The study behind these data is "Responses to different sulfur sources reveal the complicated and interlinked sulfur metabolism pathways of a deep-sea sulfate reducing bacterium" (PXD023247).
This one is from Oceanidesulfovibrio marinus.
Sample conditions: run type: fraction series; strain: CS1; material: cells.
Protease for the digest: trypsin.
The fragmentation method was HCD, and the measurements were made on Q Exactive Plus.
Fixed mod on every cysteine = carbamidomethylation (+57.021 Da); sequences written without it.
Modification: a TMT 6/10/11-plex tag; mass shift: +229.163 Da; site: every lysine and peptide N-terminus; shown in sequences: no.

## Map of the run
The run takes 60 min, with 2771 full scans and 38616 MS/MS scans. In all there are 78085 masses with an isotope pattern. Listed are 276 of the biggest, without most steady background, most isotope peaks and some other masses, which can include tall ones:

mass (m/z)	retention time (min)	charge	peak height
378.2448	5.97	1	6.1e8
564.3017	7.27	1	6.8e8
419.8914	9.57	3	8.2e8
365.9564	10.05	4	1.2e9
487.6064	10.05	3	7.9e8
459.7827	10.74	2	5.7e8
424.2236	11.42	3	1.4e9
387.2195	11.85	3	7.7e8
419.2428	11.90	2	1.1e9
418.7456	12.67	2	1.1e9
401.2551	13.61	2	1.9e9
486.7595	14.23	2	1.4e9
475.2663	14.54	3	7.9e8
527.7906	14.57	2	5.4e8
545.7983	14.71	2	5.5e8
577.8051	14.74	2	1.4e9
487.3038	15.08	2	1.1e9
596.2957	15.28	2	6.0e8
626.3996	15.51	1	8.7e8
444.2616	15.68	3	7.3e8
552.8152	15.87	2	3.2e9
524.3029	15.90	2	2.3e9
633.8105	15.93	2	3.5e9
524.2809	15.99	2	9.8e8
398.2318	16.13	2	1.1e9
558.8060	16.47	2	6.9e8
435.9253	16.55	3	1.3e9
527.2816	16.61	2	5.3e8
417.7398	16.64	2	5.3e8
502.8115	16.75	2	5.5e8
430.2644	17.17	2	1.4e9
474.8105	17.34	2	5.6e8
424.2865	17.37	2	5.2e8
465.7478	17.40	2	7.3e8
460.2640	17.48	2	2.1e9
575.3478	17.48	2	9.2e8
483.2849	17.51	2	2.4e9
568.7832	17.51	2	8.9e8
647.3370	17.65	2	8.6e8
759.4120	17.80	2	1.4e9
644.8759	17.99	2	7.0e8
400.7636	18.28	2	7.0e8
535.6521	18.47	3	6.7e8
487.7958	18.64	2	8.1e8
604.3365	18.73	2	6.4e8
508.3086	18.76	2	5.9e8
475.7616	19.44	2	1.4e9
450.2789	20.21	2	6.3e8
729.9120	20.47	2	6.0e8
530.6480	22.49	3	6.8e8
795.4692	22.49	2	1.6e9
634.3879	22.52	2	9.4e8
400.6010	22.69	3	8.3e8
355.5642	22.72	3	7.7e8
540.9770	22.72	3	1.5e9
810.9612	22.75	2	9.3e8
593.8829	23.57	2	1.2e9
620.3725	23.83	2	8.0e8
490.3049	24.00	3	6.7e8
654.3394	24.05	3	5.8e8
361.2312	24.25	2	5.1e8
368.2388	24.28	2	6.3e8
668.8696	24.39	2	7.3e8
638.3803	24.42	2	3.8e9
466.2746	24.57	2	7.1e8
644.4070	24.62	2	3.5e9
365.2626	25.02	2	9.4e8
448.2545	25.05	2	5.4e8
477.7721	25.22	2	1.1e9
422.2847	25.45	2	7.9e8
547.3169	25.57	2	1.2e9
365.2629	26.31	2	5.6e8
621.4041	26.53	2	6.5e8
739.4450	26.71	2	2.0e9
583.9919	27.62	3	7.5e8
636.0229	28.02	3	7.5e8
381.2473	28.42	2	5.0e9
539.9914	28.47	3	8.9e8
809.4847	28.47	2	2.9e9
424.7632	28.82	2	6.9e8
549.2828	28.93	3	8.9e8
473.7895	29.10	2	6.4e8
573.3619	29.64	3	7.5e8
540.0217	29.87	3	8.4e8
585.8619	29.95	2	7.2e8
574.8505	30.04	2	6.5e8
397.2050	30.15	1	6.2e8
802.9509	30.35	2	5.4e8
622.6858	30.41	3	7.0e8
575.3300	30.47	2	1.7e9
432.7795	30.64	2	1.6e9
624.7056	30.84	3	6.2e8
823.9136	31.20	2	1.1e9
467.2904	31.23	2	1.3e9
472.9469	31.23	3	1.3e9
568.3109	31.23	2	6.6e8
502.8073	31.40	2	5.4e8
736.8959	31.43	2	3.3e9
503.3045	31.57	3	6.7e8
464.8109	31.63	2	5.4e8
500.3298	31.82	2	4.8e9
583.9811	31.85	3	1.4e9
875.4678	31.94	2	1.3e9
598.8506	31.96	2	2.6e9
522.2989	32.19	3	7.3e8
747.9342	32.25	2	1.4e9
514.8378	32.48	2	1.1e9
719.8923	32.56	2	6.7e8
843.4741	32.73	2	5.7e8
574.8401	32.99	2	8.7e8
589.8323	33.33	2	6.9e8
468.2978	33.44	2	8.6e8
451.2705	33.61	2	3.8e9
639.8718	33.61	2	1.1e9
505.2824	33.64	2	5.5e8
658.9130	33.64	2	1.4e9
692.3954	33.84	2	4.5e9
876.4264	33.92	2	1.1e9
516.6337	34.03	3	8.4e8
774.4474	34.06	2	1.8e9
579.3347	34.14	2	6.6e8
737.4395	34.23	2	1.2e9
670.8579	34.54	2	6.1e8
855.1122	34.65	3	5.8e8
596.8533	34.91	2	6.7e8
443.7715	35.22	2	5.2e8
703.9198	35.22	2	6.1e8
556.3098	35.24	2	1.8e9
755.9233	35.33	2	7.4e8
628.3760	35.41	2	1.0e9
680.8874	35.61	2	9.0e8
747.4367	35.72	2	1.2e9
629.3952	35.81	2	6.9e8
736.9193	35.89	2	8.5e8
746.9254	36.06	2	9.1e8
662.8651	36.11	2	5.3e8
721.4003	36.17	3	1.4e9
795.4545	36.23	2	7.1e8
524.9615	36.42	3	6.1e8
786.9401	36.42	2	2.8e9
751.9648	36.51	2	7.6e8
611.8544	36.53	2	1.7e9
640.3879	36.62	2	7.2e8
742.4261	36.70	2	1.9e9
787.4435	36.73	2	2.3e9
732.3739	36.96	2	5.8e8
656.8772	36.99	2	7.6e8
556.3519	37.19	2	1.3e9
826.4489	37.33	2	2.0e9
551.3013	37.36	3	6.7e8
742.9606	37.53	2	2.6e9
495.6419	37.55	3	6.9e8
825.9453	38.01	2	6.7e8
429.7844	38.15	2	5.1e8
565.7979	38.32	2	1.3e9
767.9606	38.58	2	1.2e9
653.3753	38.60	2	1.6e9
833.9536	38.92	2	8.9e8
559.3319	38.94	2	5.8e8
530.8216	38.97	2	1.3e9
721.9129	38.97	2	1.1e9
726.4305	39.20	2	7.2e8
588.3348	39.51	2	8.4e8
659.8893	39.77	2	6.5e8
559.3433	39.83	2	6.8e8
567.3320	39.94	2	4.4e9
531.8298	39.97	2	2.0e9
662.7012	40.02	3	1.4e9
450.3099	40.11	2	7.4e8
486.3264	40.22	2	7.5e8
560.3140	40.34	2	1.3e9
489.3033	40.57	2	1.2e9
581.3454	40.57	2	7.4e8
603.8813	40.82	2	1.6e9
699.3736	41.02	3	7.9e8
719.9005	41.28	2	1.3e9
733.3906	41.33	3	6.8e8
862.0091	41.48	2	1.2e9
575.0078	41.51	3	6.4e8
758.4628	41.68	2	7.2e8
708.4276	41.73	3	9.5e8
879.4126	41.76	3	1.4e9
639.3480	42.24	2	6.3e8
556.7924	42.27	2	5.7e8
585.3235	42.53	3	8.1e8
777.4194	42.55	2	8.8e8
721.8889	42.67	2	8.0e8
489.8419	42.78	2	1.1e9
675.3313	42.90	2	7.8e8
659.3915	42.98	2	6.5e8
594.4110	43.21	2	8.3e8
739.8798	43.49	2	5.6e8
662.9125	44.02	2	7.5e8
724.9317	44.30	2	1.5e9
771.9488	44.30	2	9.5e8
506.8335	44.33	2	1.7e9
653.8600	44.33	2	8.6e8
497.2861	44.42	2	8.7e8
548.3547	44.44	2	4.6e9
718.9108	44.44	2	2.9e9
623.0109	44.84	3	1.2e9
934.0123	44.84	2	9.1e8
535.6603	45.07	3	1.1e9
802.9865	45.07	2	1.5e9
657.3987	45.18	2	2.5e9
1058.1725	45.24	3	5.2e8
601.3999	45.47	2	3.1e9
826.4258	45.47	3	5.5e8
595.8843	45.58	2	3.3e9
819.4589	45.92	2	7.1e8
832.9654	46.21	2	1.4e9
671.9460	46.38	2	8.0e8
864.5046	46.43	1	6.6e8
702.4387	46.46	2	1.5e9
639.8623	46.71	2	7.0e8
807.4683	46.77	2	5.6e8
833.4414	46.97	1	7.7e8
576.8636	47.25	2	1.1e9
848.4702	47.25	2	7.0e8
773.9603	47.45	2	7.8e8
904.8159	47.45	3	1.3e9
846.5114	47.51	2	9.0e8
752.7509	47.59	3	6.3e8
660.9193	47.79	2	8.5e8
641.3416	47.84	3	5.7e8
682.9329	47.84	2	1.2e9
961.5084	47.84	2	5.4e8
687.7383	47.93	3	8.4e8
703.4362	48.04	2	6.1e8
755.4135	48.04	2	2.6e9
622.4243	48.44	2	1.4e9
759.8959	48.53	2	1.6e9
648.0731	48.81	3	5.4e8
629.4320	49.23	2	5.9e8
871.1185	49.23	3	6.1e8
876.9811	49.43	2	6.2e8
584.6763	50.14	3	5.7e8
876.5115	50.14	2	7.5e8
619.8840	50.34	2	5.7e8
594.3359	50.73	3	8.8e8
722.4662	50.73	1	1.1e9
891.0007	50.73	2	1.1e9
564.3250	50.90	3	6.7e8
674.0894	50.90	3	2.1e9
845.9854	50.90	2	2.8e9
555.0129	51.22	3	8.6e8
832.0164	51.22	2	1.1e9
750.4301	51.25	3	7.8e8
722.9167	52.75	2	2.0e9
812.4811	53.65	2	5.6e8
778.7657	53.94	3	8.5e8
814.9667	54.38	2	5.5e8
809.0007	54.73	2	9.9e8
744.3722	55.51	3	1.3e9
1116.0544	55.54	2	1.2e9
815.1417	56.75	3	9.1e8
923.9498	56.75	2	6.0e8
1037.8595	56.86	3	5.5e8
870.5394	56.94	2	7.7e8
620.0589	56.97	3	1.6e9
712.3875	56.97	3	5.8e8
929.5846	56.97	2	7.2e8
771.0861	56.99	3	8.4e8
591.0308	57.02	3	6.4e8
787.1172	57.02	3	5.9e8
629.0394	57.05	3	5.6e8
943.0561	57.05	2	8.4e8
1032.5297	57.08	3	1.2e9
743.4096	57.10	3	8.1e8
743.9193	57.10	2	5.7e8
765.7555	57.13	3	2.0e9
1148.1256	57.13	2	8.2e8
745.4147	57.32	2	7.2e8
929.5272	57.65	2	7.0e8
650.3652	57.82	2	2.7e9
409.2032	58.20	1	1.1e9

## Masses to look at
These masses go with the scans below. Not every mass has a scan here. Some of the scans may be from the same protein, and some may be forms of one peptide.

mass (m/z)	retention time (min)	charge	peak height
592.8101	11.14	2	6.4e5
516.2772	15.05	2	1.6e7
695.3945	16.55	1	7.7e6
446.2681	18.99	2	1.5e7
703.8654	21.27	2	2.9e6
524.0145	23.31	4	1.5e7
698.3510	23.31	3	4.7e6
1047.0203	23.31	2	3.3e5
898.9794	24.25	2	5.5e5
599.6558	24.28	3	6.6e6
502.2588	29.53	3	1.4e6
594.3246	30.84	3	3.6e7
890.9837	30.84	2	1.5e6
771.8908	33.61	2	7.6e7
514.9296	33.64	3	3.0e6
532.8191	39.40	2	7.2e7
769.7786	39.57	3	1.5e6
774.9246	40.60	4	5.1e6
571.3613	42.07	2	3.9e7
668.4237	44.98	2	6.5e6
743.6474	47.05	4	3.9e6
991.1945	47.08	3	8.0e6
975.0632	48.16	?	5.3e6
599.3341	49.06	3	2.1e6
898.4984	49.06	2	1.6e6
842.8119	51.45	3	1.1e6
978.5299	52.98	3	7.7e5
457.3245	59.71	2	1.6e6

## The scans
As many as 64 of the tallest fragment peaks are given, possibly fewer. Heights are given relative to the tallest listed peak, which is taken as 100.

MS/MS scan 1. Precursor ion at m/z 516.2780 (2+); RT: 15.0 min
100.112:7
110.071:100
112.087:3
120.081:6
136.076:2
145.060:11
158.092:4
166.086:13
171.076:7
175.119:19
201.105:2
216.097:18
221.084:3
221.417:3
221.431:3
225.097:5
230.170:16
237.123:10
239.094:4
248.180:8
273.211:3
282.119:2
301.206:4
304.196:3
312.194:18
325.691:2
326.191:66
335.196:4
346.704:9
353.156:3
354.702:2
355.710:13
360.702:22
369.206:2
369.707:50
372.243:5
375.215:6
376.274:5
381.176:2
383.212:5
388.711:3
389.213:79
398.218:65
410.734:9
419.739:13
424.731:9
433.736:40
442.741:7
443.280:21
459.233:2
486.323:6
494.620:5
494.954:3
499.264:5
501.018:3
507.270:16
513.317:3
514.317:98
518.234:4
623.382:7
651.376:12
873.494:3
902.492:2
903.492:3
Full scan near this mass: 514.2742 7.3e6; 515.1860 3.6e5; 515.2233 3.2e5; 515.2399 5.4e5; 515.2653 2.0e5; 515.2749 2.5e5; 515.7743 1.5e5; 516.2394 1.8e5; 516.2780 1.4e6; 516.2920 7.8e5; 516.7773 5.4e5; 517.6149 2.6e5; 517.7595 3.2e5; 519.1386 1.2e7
ID: AAAAHSGAF
Confidence: firm, 99%
Identified fragments: 110.071 immonium H; 514.317 b4; 389.213 b7-H2O++; 326.191 b5++; 398.218 b7++; 369.707 b6++; 433.736 b8++; 360.702 b6-H2O++; 443.280 b3; 216.097 internal SGA; 507.270 precursor-H2O++; 230.170 cleaved tag; 166.086 y1; 651.376 b5; 145.060 internal SG; 237.123 y2; 424.731 b8-H2O++; 623.382 a5; 120.081 immonium F; 486.323 a4; 225.097 internal HS; 372.243 b2; 301.206 b1; 518.234 y5; 353.156 internal AHSG; 273.211 a1; 381.176 y4; 282.119 internal HSG

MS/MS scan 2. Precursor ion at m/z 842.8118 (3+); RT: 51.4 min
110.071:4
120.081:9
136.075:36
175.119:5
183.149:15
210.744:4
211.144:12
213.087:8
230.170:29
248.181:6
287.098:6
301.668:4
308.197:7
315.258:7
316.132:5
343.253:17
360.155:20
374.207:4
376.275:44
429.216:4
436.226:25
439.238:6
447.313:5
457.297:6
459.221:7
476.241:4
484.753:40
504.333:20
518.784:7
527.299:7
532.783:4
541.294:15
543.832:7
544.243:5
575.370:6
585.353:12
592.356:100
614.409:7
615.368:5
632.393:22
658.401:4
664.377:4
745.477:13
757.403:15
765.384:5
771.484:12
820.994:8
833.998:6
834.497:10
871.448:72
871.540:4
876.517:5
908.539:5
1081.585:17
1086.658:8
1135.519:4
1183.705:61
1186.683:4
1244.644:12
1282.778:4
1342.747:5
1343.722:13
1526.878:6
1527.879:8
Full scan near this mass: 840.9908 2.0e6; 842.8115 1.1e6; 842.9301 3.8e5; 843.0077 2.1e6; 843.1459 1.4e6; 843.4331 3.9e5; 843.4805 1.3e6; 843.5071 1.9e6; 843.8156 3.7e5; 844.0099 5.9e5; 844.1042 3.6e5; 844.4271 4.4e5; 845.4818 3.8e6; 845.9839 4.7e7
ID: QVQGDNPLYVPPLMIQQK
Confidence: firm, 99%
Identified fragments: 592.356 y8++; 871.448 b6; 1183.705 y8; 376.275 y1; 136.075 immonium Y; 230.170 cleaved tag; 632.393 y3; 504.333 y2; 1081.585 b8; 183.149 internal PL-CO; 757.403 b5; 745.477 y4; 1343.722 b10; 1244.644 b9; 585.353 b3; 211.144 internal PL; 1086.658 y7; 308.197 internal PPL; 543.832 y7++; 457.297 b2; 287.098 internal GDN; 439.238 internal PPLM; 876.517 y5; 615.368 y3-NH3; 1282.778 y9; 374.207 internal PLY

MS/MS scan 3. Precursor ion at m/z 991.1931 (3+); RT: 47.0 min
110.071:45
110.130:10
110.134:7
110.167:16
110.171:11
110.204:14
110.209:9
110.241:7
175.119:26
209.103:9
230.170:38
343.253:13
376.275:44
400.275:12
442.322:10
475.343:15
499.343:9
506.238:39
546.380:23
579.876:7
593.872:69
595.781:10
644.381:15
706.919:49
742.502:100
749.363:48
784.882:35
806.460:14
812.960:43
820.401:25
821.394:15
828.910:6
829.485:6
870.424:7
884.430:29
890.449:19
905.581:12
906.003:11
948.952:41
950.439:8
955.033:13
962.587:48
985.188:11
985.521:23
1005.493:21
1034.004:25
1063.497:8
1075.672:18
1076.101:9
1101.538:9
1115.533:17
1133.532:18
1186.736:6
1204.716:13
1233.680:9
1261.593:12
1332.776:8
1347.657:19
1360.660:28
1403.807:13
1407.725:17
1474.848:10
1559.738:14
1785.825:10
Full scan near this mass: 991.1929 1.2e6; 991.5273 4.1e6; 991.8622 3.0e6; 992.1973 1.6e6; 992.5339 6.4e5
ID: LVSDMDGADGAVHAAQEIGYPVAVK
Confidence: firm, 99%
Identified fragments: 742.502 y5; 749.363 b13++; 962.587 y7; 110.071 immonium H; 376.275 y1; 948.952 b17++; 230.170 cleaved tag; 784.882 b14++; 884.430 b16++; 1360.660 b12; 1034.004 b19++; 820.401 b15++; 546.380 y3; 985.521 precursor-NH3+++; 1005.493 b18++; 890.449 b6; 1075.672 y8; 1133.532 b9; 1115.533 b20++; 475.343 y2; 644.381 b4; 806.460 y13++; 1403.807 y11; 1204.716 y9; 343.253 b1; 1261.593 b11; 985.188 precursor-H2O+++; 442.322 b2; 1474.848 y12; 209.103 internal HA; 1332.776 y10

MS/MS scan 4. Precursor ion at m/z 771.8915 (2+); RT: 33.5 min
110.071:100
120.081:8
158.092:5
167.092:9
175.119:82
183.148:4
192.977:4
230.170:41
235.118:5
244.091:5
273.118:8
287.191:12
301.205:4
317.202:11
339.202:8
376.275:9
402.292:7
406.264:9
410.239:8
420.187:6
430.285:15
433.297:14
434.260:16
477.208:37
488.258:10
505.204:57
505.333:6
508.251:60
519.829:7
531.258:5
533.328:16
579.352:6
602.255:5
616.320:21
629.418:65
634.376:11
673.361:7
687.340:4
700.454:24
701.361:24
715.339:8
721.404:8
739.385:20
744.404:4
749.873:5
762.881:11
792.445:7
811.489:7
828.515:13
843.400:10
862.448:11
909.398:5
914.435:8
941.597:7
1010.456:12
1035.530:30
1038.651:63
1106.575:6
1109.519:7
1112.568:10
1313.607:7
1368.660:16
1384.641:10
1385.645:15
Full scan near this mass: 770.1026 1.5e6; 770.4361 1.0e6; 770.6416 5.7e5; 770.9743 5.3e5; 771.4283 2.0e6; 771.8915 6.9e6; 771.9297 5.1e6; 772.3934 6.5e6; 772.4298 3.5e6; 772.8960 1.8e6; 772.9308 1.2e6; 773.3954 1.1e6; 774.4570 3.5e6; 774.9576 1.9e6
ID: GFVTSAQDAFDR
Confidence: firm, 99%
Identified fragments: 175.119 y1; 508.251 y4; 230.170 cleaved tag; 1035.530 b8; 1368.660 b11; 434.260 b2; 533.328 b3; 1010.456 y9; 287.191 b1; 634.376 b4; 762.881 precursor-H2O++; 406.264 a2; 273.118 y2-NH3; 120.081 immonium F; 721.404 b5; 792.445 b6; 1109.519 y10; 505.333 a3; 1106.575 b9; 420.187 y3-NH3; 909.398 y8; 158.092 y1-NH3

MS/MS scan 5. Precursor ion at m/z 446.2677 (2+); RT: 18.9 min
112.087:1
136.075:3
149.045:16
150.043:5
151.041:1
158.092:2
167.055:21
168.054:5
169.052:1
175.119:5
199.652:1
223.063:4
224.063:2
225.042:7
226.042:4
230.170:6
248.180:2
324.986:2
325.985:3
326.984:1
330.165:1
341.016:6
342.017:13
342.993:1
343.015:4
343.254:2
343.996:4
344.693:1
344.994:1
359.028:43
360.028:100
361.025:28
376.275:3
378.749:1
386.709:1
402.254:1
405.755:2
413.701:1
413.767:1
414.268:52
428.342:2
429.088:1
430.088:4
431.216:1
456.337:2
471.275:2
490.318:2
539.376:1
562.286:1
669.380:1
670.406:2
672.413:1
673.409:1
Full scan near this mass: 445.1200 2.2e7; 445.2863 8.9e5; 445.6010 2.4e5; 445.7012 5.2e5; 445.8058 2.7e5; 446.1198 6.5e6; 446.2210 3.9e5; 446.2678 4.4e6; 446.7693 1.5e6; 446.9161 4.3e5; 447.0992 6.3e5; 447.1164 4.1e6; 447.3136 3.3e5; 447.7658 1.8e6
ID: no confident match

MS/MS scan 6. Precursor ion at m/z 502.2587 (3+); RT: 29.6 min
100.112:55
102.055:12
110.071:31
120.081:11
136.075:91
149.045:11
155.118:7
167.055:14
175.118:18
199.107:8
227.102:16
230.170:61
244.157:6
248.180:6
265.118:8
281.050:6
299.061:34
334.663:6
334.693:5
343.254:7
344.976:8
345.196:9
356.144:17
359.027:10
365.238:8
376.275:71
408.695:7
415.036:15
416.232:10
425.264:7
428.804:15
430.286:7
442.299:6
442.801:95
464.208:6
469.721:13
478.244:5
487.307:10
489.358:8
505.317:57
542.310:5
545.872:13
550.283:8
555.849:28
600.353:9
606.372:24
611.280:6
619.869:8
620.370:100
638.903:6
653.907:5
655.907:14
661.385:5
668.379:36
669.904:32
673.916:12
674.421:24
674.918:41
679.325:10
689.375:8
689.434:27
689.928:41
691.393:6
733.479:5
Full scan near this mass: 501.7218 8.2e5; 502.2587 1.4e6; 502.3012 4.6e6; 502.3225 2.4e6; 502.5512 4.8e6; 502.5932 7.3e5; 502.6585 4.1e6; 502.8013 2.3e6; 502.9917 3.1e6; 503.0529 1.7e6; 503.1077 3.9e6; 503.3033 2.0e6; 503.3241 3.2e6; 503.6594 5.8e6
ID: PGTGFHEIMMR
Confidence: tentative, 60%
Identified fragments: 230.170 cleaved tag; 110.071 immonium H; 175.118 y1; 102.055 immonium E; 120.081 immonium F; 679.325 y5; 550.283 y4; 689.375 b5; 408.695 y6++; 542.310 b4; 661.385 a5; 478.244 b7++

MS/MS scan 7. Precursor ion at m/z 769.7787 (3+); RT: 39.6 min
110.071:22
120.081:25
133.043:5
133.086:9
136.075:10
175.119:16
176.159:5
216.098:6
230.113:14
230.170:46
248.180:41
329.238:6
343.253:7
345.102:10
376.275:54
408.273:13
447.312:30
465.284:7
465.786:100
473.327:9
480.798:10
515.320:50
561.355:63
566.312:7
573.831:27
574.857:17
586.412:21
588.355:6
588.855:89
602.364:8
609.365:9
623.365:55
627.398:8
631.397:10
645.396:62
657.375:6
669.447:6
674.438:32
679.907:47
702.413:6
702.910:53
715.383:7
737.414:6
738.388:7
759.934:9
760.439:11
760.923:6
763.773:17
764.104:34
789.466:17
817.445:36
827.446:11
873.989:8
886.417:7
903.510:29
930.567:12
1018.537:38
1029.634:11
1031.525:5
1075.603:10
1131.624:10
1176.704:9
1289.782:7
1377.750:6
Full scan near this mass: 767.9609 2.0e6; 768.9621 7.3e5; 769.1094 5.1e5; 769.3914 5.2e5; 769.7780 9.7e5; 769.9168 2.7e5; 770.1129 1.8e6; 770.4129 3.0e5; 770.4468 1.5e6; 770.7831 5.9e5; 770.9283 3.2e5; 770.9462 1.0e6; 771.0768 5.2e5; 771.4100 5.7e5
ID: KVEDVFLN[+0.9840]NDINAK
Confidence: firm, 98%
Identified fragments: 465.786 b4++; 588.855 b6++; 561.355 y3; 645.396 b7++; 376.275 y1; 702.910 b8++; 515.320 b5++; 230.170 cleaved tag; 1018.537 y7; 817.445 b10++; 764.104 precursor-NH3+++; 674.438 y4; 447.312 y2; 903.510 y6; 120.081 immonium F; 789.466 y5; 763.773 precursor-H2O+++; 408.273 b3++; 930.567 b4; 760.439 b9++ iso1; 1029.634 b5; 345.102 internal N[+0.9840]ND; 1131.624 y8; 759.934 b9++; 1176.704 b6; 873.989 b11++; 738.388 y11-NH3++; 1289.782 b7; 566.312 y8++; 1377.750 y10

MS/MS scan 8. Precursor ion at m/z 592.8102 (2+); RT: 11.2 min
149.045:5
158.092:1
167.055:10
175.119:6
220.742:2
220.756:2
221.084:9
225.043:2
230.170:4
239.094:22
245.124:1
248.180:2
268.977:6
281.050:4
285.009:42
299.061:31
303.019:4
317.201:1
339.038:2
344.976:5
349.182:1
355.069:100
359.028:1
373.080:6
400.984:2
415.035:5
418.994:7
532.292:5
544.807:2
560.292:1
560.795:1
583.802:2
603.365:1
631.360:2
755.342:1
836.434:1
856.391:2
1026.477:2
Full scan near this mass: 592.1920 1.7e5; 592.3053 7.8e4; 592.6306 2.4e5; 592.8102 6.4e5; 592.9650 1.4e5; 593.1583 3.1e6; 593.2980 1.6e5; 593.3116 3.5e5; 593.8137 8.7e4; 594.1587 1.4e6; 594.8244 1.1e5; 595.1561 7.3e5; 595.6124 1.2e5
ID: SAVGYESSR
Confidence: good, 90%
Identified fragments: 175.119 y1; 230.170 cleaved tag; 583.802 precursor-H2O++; 349.182 y3; 245.124 y2-NH3; 836.434 b6; 158.092 y1-NH3; 317.201 b1

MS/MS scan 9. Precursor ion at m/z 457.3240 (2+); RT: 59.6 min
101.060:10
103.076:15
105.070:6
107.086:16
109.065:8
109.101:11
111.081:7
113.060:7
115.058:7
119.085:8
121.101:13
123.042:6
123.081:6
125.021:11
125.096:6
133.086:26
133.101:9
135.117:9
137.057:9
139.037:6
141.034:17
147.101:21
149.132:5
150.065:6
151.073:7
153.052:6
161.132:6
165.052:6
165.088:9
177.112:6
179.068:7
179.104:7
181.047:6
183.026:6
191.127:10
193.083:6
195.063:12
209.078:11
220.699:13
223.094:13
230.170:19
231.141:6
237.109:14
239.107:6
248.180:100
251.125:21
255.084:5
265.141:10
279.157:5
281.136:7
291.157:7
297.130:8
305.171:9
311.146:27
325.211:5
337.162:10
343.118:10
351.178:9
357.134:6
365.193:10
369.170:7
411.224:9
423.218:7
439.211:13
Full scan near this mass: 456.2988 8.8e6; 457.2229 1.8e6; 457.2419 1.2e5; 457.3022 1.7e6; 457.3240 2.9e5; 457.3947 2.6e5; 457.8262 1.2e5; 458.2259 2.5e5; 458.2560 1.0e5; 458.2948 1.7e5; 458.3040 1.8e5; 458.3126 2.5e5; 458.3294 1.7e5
ID: not identified

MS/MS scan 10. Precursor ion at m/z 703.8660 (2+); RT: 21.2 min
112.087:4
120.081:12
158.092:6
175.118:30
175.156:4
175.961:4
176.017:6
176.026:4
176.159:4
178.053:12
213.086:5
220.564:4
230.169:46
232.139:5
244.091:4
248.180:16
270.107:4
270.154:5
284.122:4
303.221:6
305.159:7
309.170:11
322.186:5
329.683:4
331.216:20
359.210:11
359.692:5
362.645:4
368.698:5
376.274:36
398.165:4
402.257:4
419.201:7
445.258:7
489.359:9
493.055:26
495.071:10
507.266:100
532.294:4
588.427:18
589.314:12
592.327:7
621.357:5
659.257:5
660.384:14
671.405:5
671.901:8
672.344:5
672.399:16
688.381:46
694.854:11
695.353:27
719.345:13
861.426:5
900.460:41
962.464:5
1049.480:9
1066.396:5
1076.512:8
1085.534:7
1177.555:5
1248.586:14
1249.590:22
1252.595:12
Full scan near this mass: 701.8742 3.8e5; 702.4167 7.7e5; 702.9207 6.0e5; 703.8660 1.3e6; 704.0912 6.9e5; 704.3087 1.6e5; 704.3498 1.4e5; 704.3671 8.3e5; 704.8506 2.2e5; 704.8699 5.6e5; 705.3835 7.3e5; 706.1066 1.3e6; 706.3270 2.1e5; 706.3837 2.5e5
ID: TNSGVPDANFR
Confidence: firm, 99%
Identified fragments: 507.266 y4; 230.169 cleaved tag; 688.381 b5; 900.460 b7; 175.118 y1; 695.353 precursor-NH3++; 331.216 b1; 660.384 a5; 719.345 y6; 589.314 b4; 120.081 immonium F; 694.854 precursor-H2O++; 1076.512 y10; 305.159 y2-NH3; 445.258 b2; 419.201 y3-NH3; 1085.534 b9; 303.221 a1; 158.092 y1-NH3; 962.464 y9; 322.186 y2; 213.086 internal PD; 532.294 b3; 112.087 immonium R-NH3; 398.165 internal PDAN; 284.122 internal PDA

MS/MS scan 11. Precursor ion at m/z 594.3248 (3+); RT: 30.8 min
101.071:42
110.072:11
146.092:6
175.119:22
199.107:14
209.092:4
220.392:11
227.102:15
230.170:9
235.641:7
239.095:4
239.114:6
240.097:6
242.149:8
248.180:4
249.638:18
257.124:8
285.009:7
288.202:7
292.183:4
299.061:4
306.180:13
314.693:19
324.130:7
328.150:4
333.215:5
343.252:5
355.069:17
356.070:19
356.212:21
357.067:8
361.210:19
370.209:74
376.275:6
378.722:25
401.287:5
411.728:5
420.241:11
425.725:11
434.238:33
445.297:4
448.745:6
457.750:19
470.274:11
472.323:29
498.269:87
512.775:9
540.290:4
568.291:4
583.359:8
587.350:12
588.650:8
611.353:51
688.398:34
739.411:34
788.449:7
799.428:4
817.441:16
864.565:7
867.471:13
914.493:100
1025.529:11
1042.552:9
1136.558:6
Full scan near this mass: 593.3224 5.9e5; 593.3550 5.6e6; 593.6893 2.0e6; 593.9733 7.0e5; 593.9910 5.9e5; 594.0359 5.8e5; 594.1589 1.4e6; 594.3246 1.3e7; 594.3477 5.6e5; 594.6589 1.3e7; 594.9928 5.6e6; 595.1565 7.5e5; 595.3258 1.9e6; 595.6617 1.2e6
ID: MHLQQPETDAILR
Confidence: firm, 99%
Identified fragments: 914.493 y8; 498.269 b2; 370.209 b4++; 611.353 b3; 101.071 immonium Q; 688.398 y6; 739.411 b4; 434.238 b5++; 472.323 y4; 175.119 y1; 361.210 b1; 457.750 y8++; 249.638 b2++; 817.441 y7; 227.102 internal PE; 199.107 internal PE-CO; 306.180 b3++; 867.471 b5; 587.350 y5; 1025.529 y9-NH3; 110.072 immonium H; 470.274 a2; 425.725 b5-NH3++; 1042.552 y9; 230.170 cleaved tag; 512.775 y9-H2O++; 242.149 internal LQ; 583.359 a3; 588.650 precursor-NH3+++; 257.124 internal QQ; 288.202 y2; 448.745 y8-H2O++; 401.287 y3; 333.215 a1; 799.428 y7-H2O; 328.150 internal PET; 209.092 internal PE-H2O

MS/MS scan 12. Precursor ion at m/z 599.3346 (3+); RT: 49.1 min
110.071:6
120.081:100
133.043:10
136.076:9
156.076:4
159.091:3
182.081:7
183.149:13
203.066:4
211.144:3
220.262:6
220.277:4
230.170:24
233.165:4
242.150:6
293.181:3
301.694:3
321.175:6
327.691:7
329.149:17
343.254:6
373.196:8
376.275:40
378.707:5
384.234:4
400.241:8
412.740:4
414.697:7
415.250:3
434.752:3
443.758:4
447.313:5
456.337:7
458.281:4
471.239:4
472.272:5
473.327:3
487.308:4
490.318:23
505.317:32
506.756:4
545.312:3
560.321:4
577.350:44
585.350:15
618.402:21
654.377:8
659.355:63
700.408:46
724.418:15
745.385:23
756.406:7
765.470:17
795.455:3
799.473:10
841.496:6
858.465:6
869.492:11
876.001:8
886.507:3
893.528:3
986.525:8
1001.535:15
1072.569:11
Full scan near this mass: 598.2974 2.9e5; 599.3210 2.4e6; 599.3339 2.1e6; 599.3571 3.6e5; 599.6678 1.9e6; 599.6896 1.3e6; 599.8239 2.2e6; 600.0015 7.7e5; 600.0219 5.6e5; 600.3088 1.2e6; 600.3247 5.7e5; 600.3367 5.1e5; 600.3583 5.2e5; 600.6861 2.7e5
ID: LIEDVSN[+0.9840]AFSNK
Confidence: firm, 99%
Identified fragments: 120.081 immonium F; 700.408 b4; 577.350 y3; 376.275 y1; 230.170 cleaved tag; 490.318 y2; 1001.535 b7; 724.418 y4; 1072.569 b8; 799.473 b5; 456.337 b2; 343.254 b1; 203.066 internal SN[+0.9840]; 560.321 y3-NH3; 795.455 y5; 886.507 b6

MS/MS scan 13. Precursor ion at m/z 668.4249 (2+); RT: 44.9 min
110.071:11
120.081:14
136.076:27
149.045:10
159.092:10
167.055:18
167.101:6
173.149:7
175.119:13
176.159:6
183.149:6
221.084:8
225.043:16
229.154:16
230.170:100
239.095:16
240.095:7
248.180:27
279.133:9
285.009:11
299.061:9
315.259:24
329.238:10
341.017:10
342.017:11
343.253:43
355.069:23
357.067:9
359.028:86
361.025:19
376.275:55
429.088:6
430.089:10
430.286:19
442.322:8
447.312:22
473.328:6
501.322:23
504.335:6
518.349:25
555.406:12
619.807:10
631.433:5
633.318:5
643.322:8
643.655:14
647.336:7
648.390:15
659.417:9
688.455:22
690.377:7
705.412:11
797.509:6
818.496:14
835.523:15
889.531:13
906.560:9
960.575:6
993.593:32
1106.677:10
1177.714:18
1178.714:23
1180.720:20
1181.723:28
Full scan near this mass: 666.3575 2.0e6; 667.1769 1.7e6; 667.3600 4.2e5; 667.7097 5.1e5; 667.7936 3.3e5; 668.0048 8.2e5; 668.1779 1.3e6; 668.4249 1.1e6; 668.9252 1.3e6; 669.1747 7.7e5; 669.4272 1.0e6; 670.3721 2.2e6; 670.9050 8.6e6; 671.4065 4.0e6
ID: LSAFGLAAK
Confidence: firm, 99%
Identified fragments: 230.170 cleaved tag; 376.275 y1; 343.253 b1; 993.593 y8; 518.349 y3; 315.259 a1; 501.322 b3; 688.455 y5; 447.312 y2; 430.286 b2; 648.390 b4; 835.523 y6; 120.081 immonium F; 818.496 b6; 889.531 b7; 705.412 b5; 906.560 y7; 659.417 precursor-H2O++; 473.328 a3; 960.575 b8; 631.433 y4

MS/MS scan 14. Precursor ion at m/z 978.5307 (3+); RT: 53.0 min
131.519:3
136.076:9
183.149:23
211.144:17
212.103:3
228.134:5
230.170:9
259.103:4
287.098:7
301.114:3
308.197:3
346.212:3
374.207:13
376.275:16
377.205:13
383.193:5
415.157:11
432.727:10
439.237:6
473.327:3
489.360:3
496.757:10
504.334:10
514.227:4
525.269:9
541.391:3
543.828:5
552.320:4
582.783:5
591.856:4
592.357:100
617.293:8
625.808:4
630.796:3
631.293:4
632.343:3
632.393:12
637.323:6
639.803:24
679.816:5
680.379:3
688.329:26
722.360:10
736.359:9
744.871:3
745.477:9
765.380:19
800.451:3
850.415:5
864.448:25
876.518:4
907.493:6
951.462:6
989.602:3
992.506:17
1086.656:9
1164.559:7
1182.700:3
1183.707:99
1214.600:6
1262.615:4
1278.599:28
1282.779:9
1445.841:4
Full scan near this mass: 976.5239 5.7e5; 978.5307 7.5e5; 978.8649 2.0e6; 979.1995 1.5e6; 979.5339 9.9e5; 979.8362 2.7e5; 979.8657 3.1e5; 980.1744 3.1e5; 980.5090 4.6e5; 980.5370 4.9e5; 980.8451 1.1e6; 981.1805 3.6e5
Relative to scan 2, this peptide measures about 407.16 Da heavier. The peaks in common include that scan's y3, y4, y5, y7, y7++, y8, y8++ and y9. Shifted by that mass: scan 2's b2 to 864.448 (b5 here), b3 to 992.506 (b6 here), b5 to 1164.559 (b8 here), b6 to 1278.599 (b9 here).
ID: M[+15.9949]PYQVQGDNPLYVPPLMIQQK
Confidence: firm, 99%
Identified fragments: 592.357 y8++; 1183.707 y8; 1278.599 b9; 864.448 b5; 183.149 internal PL-CO; 765.380 b4; 211.144 internal PL; 992.506 b6; 376.275 y1; 377.205 b1; 374.207 internal PLY; 632.393 y3; 415.157 internal QGDN; 504.334 y2; 1086.656 y7; 230.170 cleaved tag; 136.076 immonium Y; 745.477 y4; 1282.779 y9; 287.098 internal GDN; 1164.559 b8; 637.323 b3; 1214.600 b9-CH4SO; 439.237 internal PPLM; 543.828 y7++; 228.134 internal QV; 876.518 y5; 552.320 internal PPLMI; 1445.841 y10; 800.451 b5-CH4SO; 301.114 internal QGD; 308.197 internal PPL; 989.602 y6; 212.103 internal NP; 680.379 internal PPLMIQ

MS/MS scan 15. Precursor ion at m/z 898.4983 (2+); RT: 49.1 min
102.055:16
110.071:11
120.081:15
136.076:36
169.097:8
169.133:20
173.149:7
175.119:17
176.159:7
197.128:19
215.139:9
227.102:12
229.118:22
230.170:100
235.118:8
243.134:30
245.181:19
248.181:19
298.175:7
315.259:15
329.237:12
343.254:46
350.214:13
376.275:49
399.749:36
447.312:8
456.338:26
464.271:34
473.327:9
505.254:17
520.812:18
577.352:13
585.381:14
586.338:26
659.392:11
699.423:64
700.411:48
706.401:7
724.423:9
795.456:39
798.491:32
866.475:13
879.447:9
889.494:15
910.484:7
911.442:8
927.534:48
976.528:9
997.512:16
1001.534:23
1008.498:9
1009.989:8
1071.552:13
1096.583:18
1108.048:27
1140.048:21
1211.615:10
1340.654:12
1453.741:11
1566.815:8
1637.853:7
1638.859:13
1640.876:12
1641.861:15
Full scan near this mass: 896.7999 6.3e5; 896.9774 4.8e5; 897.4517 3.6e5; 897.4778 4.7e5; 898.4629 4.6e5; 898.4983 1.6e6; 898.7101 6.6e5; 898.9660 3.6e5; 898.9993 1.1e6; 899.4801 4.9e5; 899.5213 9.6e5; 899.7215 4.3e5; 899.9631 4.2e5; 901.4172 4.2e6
Same neutral mass as scan 12, in a different charge state and at about the same time. The peaks in common include scan 12's b1, b2, b4, b7, y1, y3, y4 and y5.
ID: LIEDVSN[+0.9840]AFSNK
Confidence: firm, 99%
Identified fragments: 230.170 cleaved tag; 376.275 y1; 700.411 b4; 343.254 b1; 795.456 y5; 456.338 b2; 1001.534 b7; 1096.583 y8; 102.055 immonium E; 997.512 y7; 120.081 immonium F; 315.259 a1; 889.494 precursor-H2O++; 585.381 b3; 577.352 y3; 1340.654 y10; 1453.741 y11; 1211.615 y9; 724.423 y4; 706.401 y4-H2O; 910.484 y6

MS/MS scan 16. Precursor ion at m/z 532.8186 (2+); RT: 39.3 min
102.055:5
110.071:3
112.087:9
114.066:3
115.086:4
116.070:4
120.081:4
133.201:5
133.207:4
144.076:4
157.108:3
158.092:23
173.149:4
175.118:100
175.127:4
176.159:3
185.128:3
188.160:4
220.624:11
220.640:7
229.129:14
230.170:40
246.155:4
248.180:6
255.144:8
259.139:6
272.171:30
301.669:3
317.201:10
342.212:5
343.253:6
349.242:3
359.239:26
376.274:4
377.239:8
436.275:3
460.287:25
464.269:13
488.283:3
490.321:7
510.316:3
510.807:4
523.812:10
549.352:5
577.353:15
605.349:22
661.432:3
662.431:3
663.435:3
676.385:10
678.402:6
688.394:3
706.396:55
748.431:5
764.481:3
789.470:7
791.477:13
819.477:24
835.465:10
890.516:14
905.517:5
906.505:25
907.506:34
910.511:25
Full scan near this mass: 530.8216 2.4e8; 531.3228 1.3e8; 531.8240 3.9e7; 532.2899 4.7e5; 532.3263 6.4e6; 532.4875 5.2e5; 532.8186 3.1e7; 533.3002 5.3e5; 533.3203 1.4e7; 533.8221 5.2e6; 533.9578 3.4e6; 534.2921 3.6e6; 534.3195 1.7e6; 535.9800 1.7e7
ID: SFLELAR
Confidence: firm, 99%
Identified fragments: 175.118 y1; 706.396 b4; 230.170 cleaved tag; 359.239 y3; 819.477 b5; 158.092 y1-NH3; 577.353 b3; 890.516 b6; 229.129 y2-NH3; 464.269 b2; 523.812 precursor-H2O++; 317.201 b1; 112.087 immonium R-NH3; 678.402 a4; 748.431 y6; 102.055 immonium E; 342.212 y3-NH3; 246.155 y2; 120.081 immonium F; 488.283 y4; 185.128 internal LA; 157.108 y1-H2O; 436.275 a2

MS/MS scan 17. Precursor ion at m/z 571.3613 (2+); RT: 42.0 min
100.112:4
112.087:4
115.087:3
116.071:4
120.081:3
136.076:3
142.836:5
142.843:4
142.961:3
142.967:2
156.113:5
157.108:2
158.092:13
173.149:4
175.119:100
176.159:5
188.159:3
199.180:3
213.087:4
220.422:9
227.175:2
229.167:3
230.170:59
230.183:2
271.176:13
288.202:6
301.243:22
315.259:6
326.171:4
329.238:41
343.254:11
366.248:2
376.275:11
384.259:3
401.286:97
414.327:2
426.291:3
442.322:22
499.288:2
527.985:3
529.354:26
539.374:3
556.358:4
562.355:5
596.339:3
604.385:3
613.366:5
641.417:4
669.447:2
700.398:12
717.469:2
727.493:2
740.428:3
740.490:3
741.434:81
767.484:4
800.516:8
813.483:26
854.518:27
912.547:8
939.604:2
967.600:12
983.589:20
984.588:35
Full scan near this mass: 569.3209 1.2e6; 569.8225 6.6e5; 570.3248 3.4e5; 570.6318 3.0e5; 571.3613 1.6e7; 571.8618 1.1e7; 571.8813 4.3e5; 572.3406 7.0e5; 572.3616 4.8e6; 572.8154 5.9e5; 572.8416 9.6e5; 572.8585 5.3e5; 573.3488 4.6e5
ID: VLSPDLLR
Confidence: firm, 99%
Identified fragments: 175.119 y1; 401.286 y3; 741.434 b5; 230.170 cleaved tag; 329.238 b1; 854.518 b6; 813.483 y7; 529.354 b3; 301.243 a1; 442.322 b2; 271.176 y2-NH3; 158.092 y1-NH3; 700.398 y6; 967.600 b7; 288.202 y2; 562.355 precursor-H2O++; 613.366 y5; 213.087 internal PD; 112.087 immonium R-NH3; 326.171 internal PDL; 596.339 y5-NH3; 384.259 y3-NH3; 199.180 internal LL-CO; 414.327 a2; 157.108 y1-H2O; 227.175 internal LL; 939.604 a7; 499.288 y4-NH3

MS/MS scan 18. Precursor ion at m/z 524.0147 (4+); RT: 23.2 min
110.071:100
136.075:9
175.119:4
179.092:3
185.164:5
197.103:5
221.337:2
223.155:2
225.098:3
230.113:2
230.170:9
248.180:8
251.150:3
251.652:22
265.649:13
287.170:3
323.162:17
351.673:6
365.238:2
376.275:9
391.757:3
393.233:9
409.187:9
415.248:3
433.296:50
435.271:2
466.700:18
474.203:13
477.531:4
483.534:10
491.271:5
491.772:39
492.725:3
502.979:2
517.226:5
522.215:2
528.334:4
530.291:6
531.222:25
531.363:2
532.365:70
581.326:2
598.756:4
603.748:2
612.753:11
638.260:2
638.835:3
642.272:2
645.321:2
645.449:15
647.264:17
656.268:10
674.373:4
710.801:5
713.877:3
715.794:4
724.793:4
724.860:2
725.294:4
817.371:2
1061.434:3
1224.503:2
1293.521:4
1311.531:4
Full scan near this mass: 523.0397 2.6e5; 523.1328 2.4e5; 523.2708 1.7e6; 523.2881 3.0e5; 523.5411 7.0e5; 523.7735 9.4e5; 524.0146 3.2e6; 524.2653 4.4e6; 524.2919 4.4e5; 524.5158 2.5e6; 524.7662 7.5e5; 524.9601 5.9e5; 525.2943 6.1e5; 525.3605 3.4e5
ID: YHDGDDEYSHIVGK
Confidence: firm, 99%
Identified fragments: 110.071 immonium H; 532.365 y3; 433.296 y2; 531.222 b7++; 466.700 b6++; 323.162 b3++; 647.264 b9-H2O++; 645.449 y4; 265.649 b2++; 612.753 b8++; 656.268 b9++; 483.534 b10+++; 230.170 cleaved tag; 409.187 b5++; 136.075 immonium Y; 376.275 y1; 393.233 b1; 530.291 b2; 351.673 b4++; 197.103 internal SH-CO; 1293.521 b9-H2O; 715.794 b10-H2O++; 1311.531 b9; 725.294 b10++ iso1; 724.793 b10++; 251.150 internal HI; 391.757 y5++; 638.835 y9++; 1061.434 b7; 225.098 internal SH; 365.238 a1; 724.860 y11++; 522.215 b7-H2O++; 435.271 y6++; 581.326 y8++; 603.748 b8-H2O++; 645.321 b3; 223.155 internal HI-CO; 1224.503 b8; 817.371 b5

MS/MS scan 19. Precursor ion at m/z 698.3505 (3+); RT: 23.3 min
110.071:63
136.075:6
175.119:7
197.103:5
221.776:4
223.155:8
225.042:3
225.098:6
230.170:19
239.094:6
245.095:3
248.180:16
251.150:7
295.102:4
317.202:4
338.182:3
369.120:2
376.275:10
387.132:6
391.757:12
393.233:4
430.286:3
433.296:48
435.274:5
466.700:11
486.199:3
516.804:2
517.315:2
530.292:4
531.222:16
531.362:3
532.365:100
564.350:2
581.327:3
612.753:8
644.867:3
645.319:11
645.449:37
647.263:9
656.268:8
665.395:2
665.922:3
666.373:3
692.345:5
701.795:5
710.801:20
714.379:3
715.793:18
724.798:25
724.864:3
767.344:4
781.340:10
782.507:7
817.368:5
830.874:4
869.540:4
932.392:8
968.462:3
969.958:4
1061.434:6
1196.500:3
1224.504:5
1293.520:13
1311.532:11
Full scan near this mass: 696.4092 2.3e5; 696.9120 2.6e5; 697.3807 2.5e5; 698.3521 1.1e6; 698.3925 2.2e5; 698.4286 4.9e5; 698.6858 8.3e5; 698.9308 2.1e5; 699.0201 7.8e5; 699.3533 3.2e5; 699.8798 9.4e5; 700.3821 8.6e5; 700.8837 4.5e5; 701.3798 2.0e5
Same neutral mass as scan 18, at another charge and at about the same time. Shared peaks include scan 18's y1, y2, y3, y4, y5++, y6++, y8++ and y11++.
ID: YHDGDDEYSHIVGK
Confidence: firm, 99%
Identified fragments: 532.365 y3; 110.071 immonium H; 433.296 y2; 645.449 y4; 724.798 b10++; 230.170 cleaved tag; 715.793 b10-H2O++; 531.222 b7++; 1293.520 b9-H2O; 391.757 y5++; 466.700 b6++; 645.319 b3; 1311.532 b9; 376.275 y1; 781.340 b11++; 647.263 b9-H2O++; 932.392 b6; 656.268 b9++; 612.753 b8++; 223.155 internal HI-CO; 782.507 y5; 251.150 internal HI; 225.098 internal SH; 1061.434 b7; 136.075 immonium Y; 435.274 y6++; 817.368 b5; 197.103 internal SH-CO; 692.345 precursor-H2O+++; 1224.504 b8; 393.233 b1; 869.540 y6; 830.874 b12++; 530.292 b2; 581.327 y8++; 724.864 y11++; 338.182 internal SHI; 1196.500 a8; 516.804 y7++

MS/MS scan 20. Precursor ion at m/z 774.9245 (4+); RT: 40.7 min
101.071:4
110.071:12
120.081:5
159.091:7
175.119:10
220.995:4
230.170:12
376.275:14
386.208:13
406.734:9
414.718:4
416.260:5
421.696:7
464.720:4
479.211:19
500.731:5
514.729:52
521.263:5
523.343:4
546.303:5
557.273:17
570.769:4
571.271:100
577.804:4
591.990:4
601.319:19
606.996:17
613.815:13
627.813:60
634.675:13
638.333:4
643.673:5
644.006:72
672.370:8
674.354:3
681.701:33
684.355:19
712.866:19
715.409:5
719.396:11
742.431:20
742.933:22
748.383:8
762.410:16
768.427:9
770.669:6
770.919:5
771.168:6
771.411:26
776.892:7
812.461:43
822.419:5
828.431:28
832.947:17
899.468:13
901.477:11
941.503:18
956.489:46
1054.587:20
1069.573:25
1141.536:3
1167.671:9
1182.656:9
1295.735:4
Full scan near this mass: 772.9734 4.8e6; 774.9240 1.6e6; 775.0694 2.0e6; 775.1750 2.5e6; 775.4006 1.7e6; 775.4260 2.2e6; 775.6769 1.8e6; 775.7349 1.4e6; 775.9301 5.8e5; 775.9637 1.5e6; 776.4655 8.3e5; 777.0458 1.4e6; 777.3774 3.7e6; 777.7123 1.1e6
ID: TTNFEINKEEHQIIEPLGELQR
Confidence: firm, 99%
Identified fragments: 644.006 b12+++; 812.461 y7; 681.701 b13+++; 1054.587 y9; 601.319 b11+++; 941.503 y8; 832.947 b10++; 762.410 b15+++; 230.170 cleaved tag; 110.071 immonium H; 901.477 b11++; 719.396 b14+++; 175.119 y1; 768.427 b9++; 1167.671 y10; 406.734 y7++; 771.168 precursor-NH3++++ iso2; 770.669 precursor-NH3++++; 546.303 b3; 770.919 precursor-NH3++++ iso1; 822.419 b5; 120.081 immonium F; 416.260 y3; 715.409 y6; 101.071 immonium Q; 1295.735 y11

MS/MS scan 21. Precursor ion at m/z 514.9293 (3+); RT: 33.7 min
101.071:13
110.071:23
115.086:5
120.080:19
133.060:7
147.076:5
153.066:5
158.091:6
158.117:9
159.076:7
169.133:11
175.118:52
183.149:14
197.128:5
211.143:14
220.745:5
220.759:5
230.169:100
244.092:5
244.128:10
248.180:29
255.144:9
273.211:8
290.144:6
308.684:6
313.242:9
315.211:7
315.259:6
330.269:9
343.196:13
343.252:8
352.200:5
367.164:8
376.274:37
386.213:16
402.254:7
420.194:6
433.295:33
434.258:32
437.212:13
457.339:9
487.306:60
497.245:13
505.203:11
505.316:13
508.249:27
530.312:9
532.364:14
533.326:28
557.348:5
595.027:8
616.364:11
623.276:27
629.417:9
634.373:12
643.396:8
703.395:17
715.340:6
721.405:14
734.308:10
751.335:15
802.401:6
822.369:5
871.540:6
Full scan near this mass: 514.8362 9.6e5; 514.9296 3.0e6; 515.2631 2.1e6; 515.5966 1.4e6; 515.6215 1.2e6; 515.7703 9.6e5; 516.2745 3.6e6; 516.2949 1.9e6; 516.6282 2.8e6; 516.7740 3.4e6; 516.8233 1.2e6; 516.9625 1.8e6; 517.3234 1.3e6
The same neutral mass as scan 4, at another charge and at about the same time. Recurring here: that scan's b2, b3, b4, b5, y1 and y4.
ID: GFVTSAQDAFDR
Confidence: firm, 99%
Identified fragments: 230.169 cleaved tag; 175.118 y1; 434.258 b2; 533.326 b3; 623.276 y5; 508.249 y4; 120.080 immonium F; 703.395 b5-H2O; 751.335 y6; 721.405 b5; 437.212 y3; 101.071 immonium Q; 634.373 b4; 616.364 b4-H2O; 734.308 y6-NH3; 367.164 y6-H2O++; 290.144 y2; 158.091 y1-NH3; 822.369 y7

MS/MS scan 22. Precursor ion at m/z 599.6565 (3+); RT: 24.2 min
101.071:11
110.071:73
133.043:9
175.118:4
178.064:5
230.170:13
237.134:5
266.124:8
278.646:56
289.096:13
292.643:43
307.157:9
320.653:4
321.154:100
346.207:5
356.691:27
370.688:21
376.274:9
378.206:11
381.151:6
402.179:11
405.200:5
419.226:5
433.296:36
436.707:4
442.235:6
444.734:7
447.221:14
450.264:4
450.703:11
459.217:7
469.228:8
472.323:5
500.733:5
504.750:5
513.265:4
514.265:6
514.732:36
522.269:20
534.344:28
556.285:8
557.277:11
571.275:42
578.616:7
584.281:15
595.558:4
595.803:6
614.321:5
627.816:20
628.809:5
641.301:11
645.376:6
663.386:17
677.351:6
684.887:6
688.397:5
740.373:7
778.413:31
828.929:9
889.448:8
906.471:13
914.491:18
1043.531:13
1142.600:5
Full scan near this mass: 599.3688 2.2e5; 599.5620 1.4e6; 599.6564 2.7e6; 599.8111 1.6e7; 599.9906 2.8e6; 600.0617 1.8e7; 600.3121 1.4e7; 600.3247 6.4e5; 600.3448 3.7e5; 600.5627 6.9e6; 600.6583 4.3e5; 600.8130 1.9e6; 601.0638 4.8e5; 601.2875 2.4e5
Against scan 11, this peptide measures about 16.00 Da heavier. Shared peaks include that scan's y1, y4, y6 and y8. Moved by the same mass, divided by the ion's charge: scan 11's b2 to 514.265, b4++ to 378.206, b5++ to 442.235.
ID: M[+15.9949]HLQQPETDAILR
Confidence: good, 90%
Identified fragments: 110.071 immonium H; 914.491 y8; 230.170 cleaved tag; 101.071 immonium Q; 378.206 b4++; 514.265 b2; 442.235 b5++; 472.323 y4; 688.397 y6; 175.118 y1; 513.265 y9-NH3++; 450.264 b2-CH4SO

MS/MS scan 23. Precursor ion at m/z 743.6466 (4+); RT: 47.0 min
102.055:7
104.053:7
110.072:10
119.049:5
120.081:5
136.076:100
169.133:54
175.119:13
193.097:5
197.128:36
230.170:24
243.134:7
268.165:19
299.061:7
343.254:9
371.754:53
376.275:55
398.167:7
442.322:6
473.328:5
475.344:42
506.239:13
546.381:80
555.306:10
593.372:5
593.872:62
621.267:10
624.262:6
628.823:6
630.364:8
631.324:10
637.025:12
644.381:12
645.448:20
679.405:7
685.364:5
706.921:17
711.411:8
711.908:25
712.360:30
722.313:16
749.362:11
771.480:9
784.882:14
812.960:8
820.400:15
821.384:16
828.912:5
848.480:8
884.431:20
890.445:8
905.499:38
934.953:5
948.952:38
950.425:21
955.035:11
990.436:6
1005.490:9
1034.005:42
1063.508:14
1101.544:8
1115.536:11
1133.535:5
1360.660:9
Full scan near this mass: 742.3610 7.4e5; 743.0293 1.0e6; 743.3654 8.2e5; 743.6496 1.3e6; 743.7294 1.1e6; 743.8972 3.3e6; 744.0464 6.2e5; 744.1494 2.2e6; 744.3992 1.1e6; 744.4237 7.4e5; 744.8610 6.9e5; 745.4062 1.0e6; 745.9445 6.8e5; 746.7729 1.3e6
The same neutral mass as scan 3, in a different charge state and at about the same time. Recurring here: scan 3's b16++, b17++, b18++, b19++, b20++, y1, y2 and y3.
ID: LVSDMDGADGAVHAAQEIGYPVAVK
Confidence: firm, 99%
Identified fragments: 136.076 immonium Y; 546.381 y3; 376.275 y1; 169.133 internal PV-CO; 371.754 y5++; 475.344 y2; 1034.005 b19++; 948.952 b17++; 197.128 internal PV; 230.170 cleaved tag; 645.448 y4; 884.431 b16++; 268.165 internal PVA; 820.400 b15++; 784.882 b14++; 644.381 b4; 749.362 b13++; 1115.536 b20++; 110.072 immonium H; 1005.490 b18++; 343.254 b1; 1360.660 b12; 890.445 b6; 102.055 immonium E; 104.053 immonium M; 243.134 internal EI; 442.322 b2; 1133.535 b9

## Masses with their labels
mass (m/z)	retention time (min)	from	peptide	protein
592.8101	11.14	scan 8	SAVGYESSR	fliF
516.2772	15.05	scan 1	AAAAHSGAF	GNAT family N-acetyltransferase (A0A6P1ZJA2)
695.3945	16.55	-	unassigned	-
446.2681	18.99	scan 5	unassigned	-
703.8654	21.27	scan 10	TNSGVPDANFR	fliF
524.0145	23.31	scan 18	YHDGDDEYSHIVGK	Deoxyguanosinetriphosphate triphosphohydrolase (A0ABX6NGE6)
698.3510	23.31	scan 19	YHDGDDEYSHIVGK	Deoxyguanosinetriphosphate triphosphohydrolase (A0ABX6NGE6)
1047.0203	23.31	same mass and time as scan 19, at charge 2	YHDGDDEYSHIVGK	Deoxyguanosinetriphosphate triphosphohydrolase (A0ABX6NGE6)
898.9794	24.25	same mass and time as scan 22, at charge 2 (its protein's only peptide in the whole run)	M[+15.9949]HLQQPETDAILR	DinB family protein (A0ABX6NF30) (rests on one peptide)
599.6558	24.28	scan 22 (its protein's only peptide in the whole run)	M[+15.9949]HLQQPETDAILR	DinB family protein (A0ABX6NF30) (rests on one peptide)
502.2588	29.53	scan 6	PGTGFHEIMMR (uncertain)	Deoxyguanosinetriphosphate triphosphohydrolase (A0ABX6NGE6), if the peptide is right
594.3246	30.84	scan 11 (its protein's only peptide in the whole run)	MHLQQPETDAILR	DinB family protein (A0ABX6NF30) (rests on one peptide)
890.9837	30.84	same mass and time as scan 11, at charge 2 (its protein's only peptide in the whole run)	MHLQQPETDAILR	DinB family protein (A0ABX6NF30) (rests on one peptide)
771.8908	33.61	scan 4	GFVTSAQDAFDR	PHP domain-containing protein (A0A6P1ZKV6)
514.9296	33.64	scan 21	GFVTSAQDAFDR	PHP domain-containing protein (A0A6P1ZKV6)
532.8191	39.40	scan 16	SFLELAR	PHP domain-containing protein (A0A6P1ZKV6)
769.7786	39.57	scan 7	KVEDVFLN[+0.9840]NDINAK	Deoxyguanosinetriphosphate triphosphohydrolase (A0ABX6NGE6)
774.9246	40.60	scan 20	TTNFEINKEEHQIIEPLGELQR	fliF
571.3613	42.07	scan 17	VLSPDLLR	GNAT family N-acetyltransferase (A0A6P1ZJA2)
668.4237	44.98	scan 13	LSAFGLAAK	Deoxyguanosinetriphosphate triphosphohydrolase (A0ABX6NGE6)
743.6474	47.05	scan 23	LVSDMDGADGAVHAAQEIGYPVAVK	GNAT family N-acetyltransferase (A0A6P1ZJA2)
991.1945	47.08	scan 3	LVSDMDGADGAVHAAQEIGYPVAVK	GNAT family N-acetyltransferase (A0A6P1ZJA2)
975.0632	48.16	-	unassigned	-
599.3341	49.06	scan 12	LIEDVSN[+0.9840]AFSNK	Deoxyguanosinetriphosphate triphosphohydrolase (A0ABX6NGE6)
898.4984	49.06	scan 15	LIEDVSN[+0.9840]AFSNK	Deoxyguanosinetriphosphate triphosphohydrolase (A0ABX6NGE6)
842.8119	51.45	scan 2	QVQGDNPLYVPPLMIQQK	N-acetyltransferase domain-containing protein (A0ABX6NA78)
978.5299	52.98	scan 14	M[+15.9949]PYQVQGDNPLYVPPLMIQQK	N-acetyltransferase domain-containing protein (A0ABX6NA78)
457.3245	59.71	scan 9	unassigned	-

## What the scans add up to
- Scans 1, 3, 17 and 23: 3 peptides of GNAT family N-acetyltransferase (DQK91_03070, A0A6P1ZJA2). These scans cover residues 253-261 and 512-544 of its 905 residues.
- Scans 2 and 14: 2 peptides of N-acetyltransferase domain-containing protein (E8L03_00510, A0ABX6NA78). These scans cover residues 21-41 of its 379 residues.
- Scans 4, 16 and 21: 2 peptides of PHP domain-containing protein (DQK91_09985, A0A6P1ZKV6). These scans cover residues 144-155 and 230-236 of its 294 residues.
- Scans 7, 12, 13, 15, 18 and 19: 4 peptides of Deoxyguanosinetriphosphate triphosphohydrolase (E8L03_12505, A0ABX6NGE6). These scans cover residues 96-109, 285-298, 318-329 and 386-394 of its 463 residues. Scan 6 may belong here too.
- Scans 8, 10 and 20: 3 peptides of Flagellar M-ring protein (fliF, A0A6P1ZE88). These scans cover residues 306-316, 335-356 and 395-403 of its 538 residues.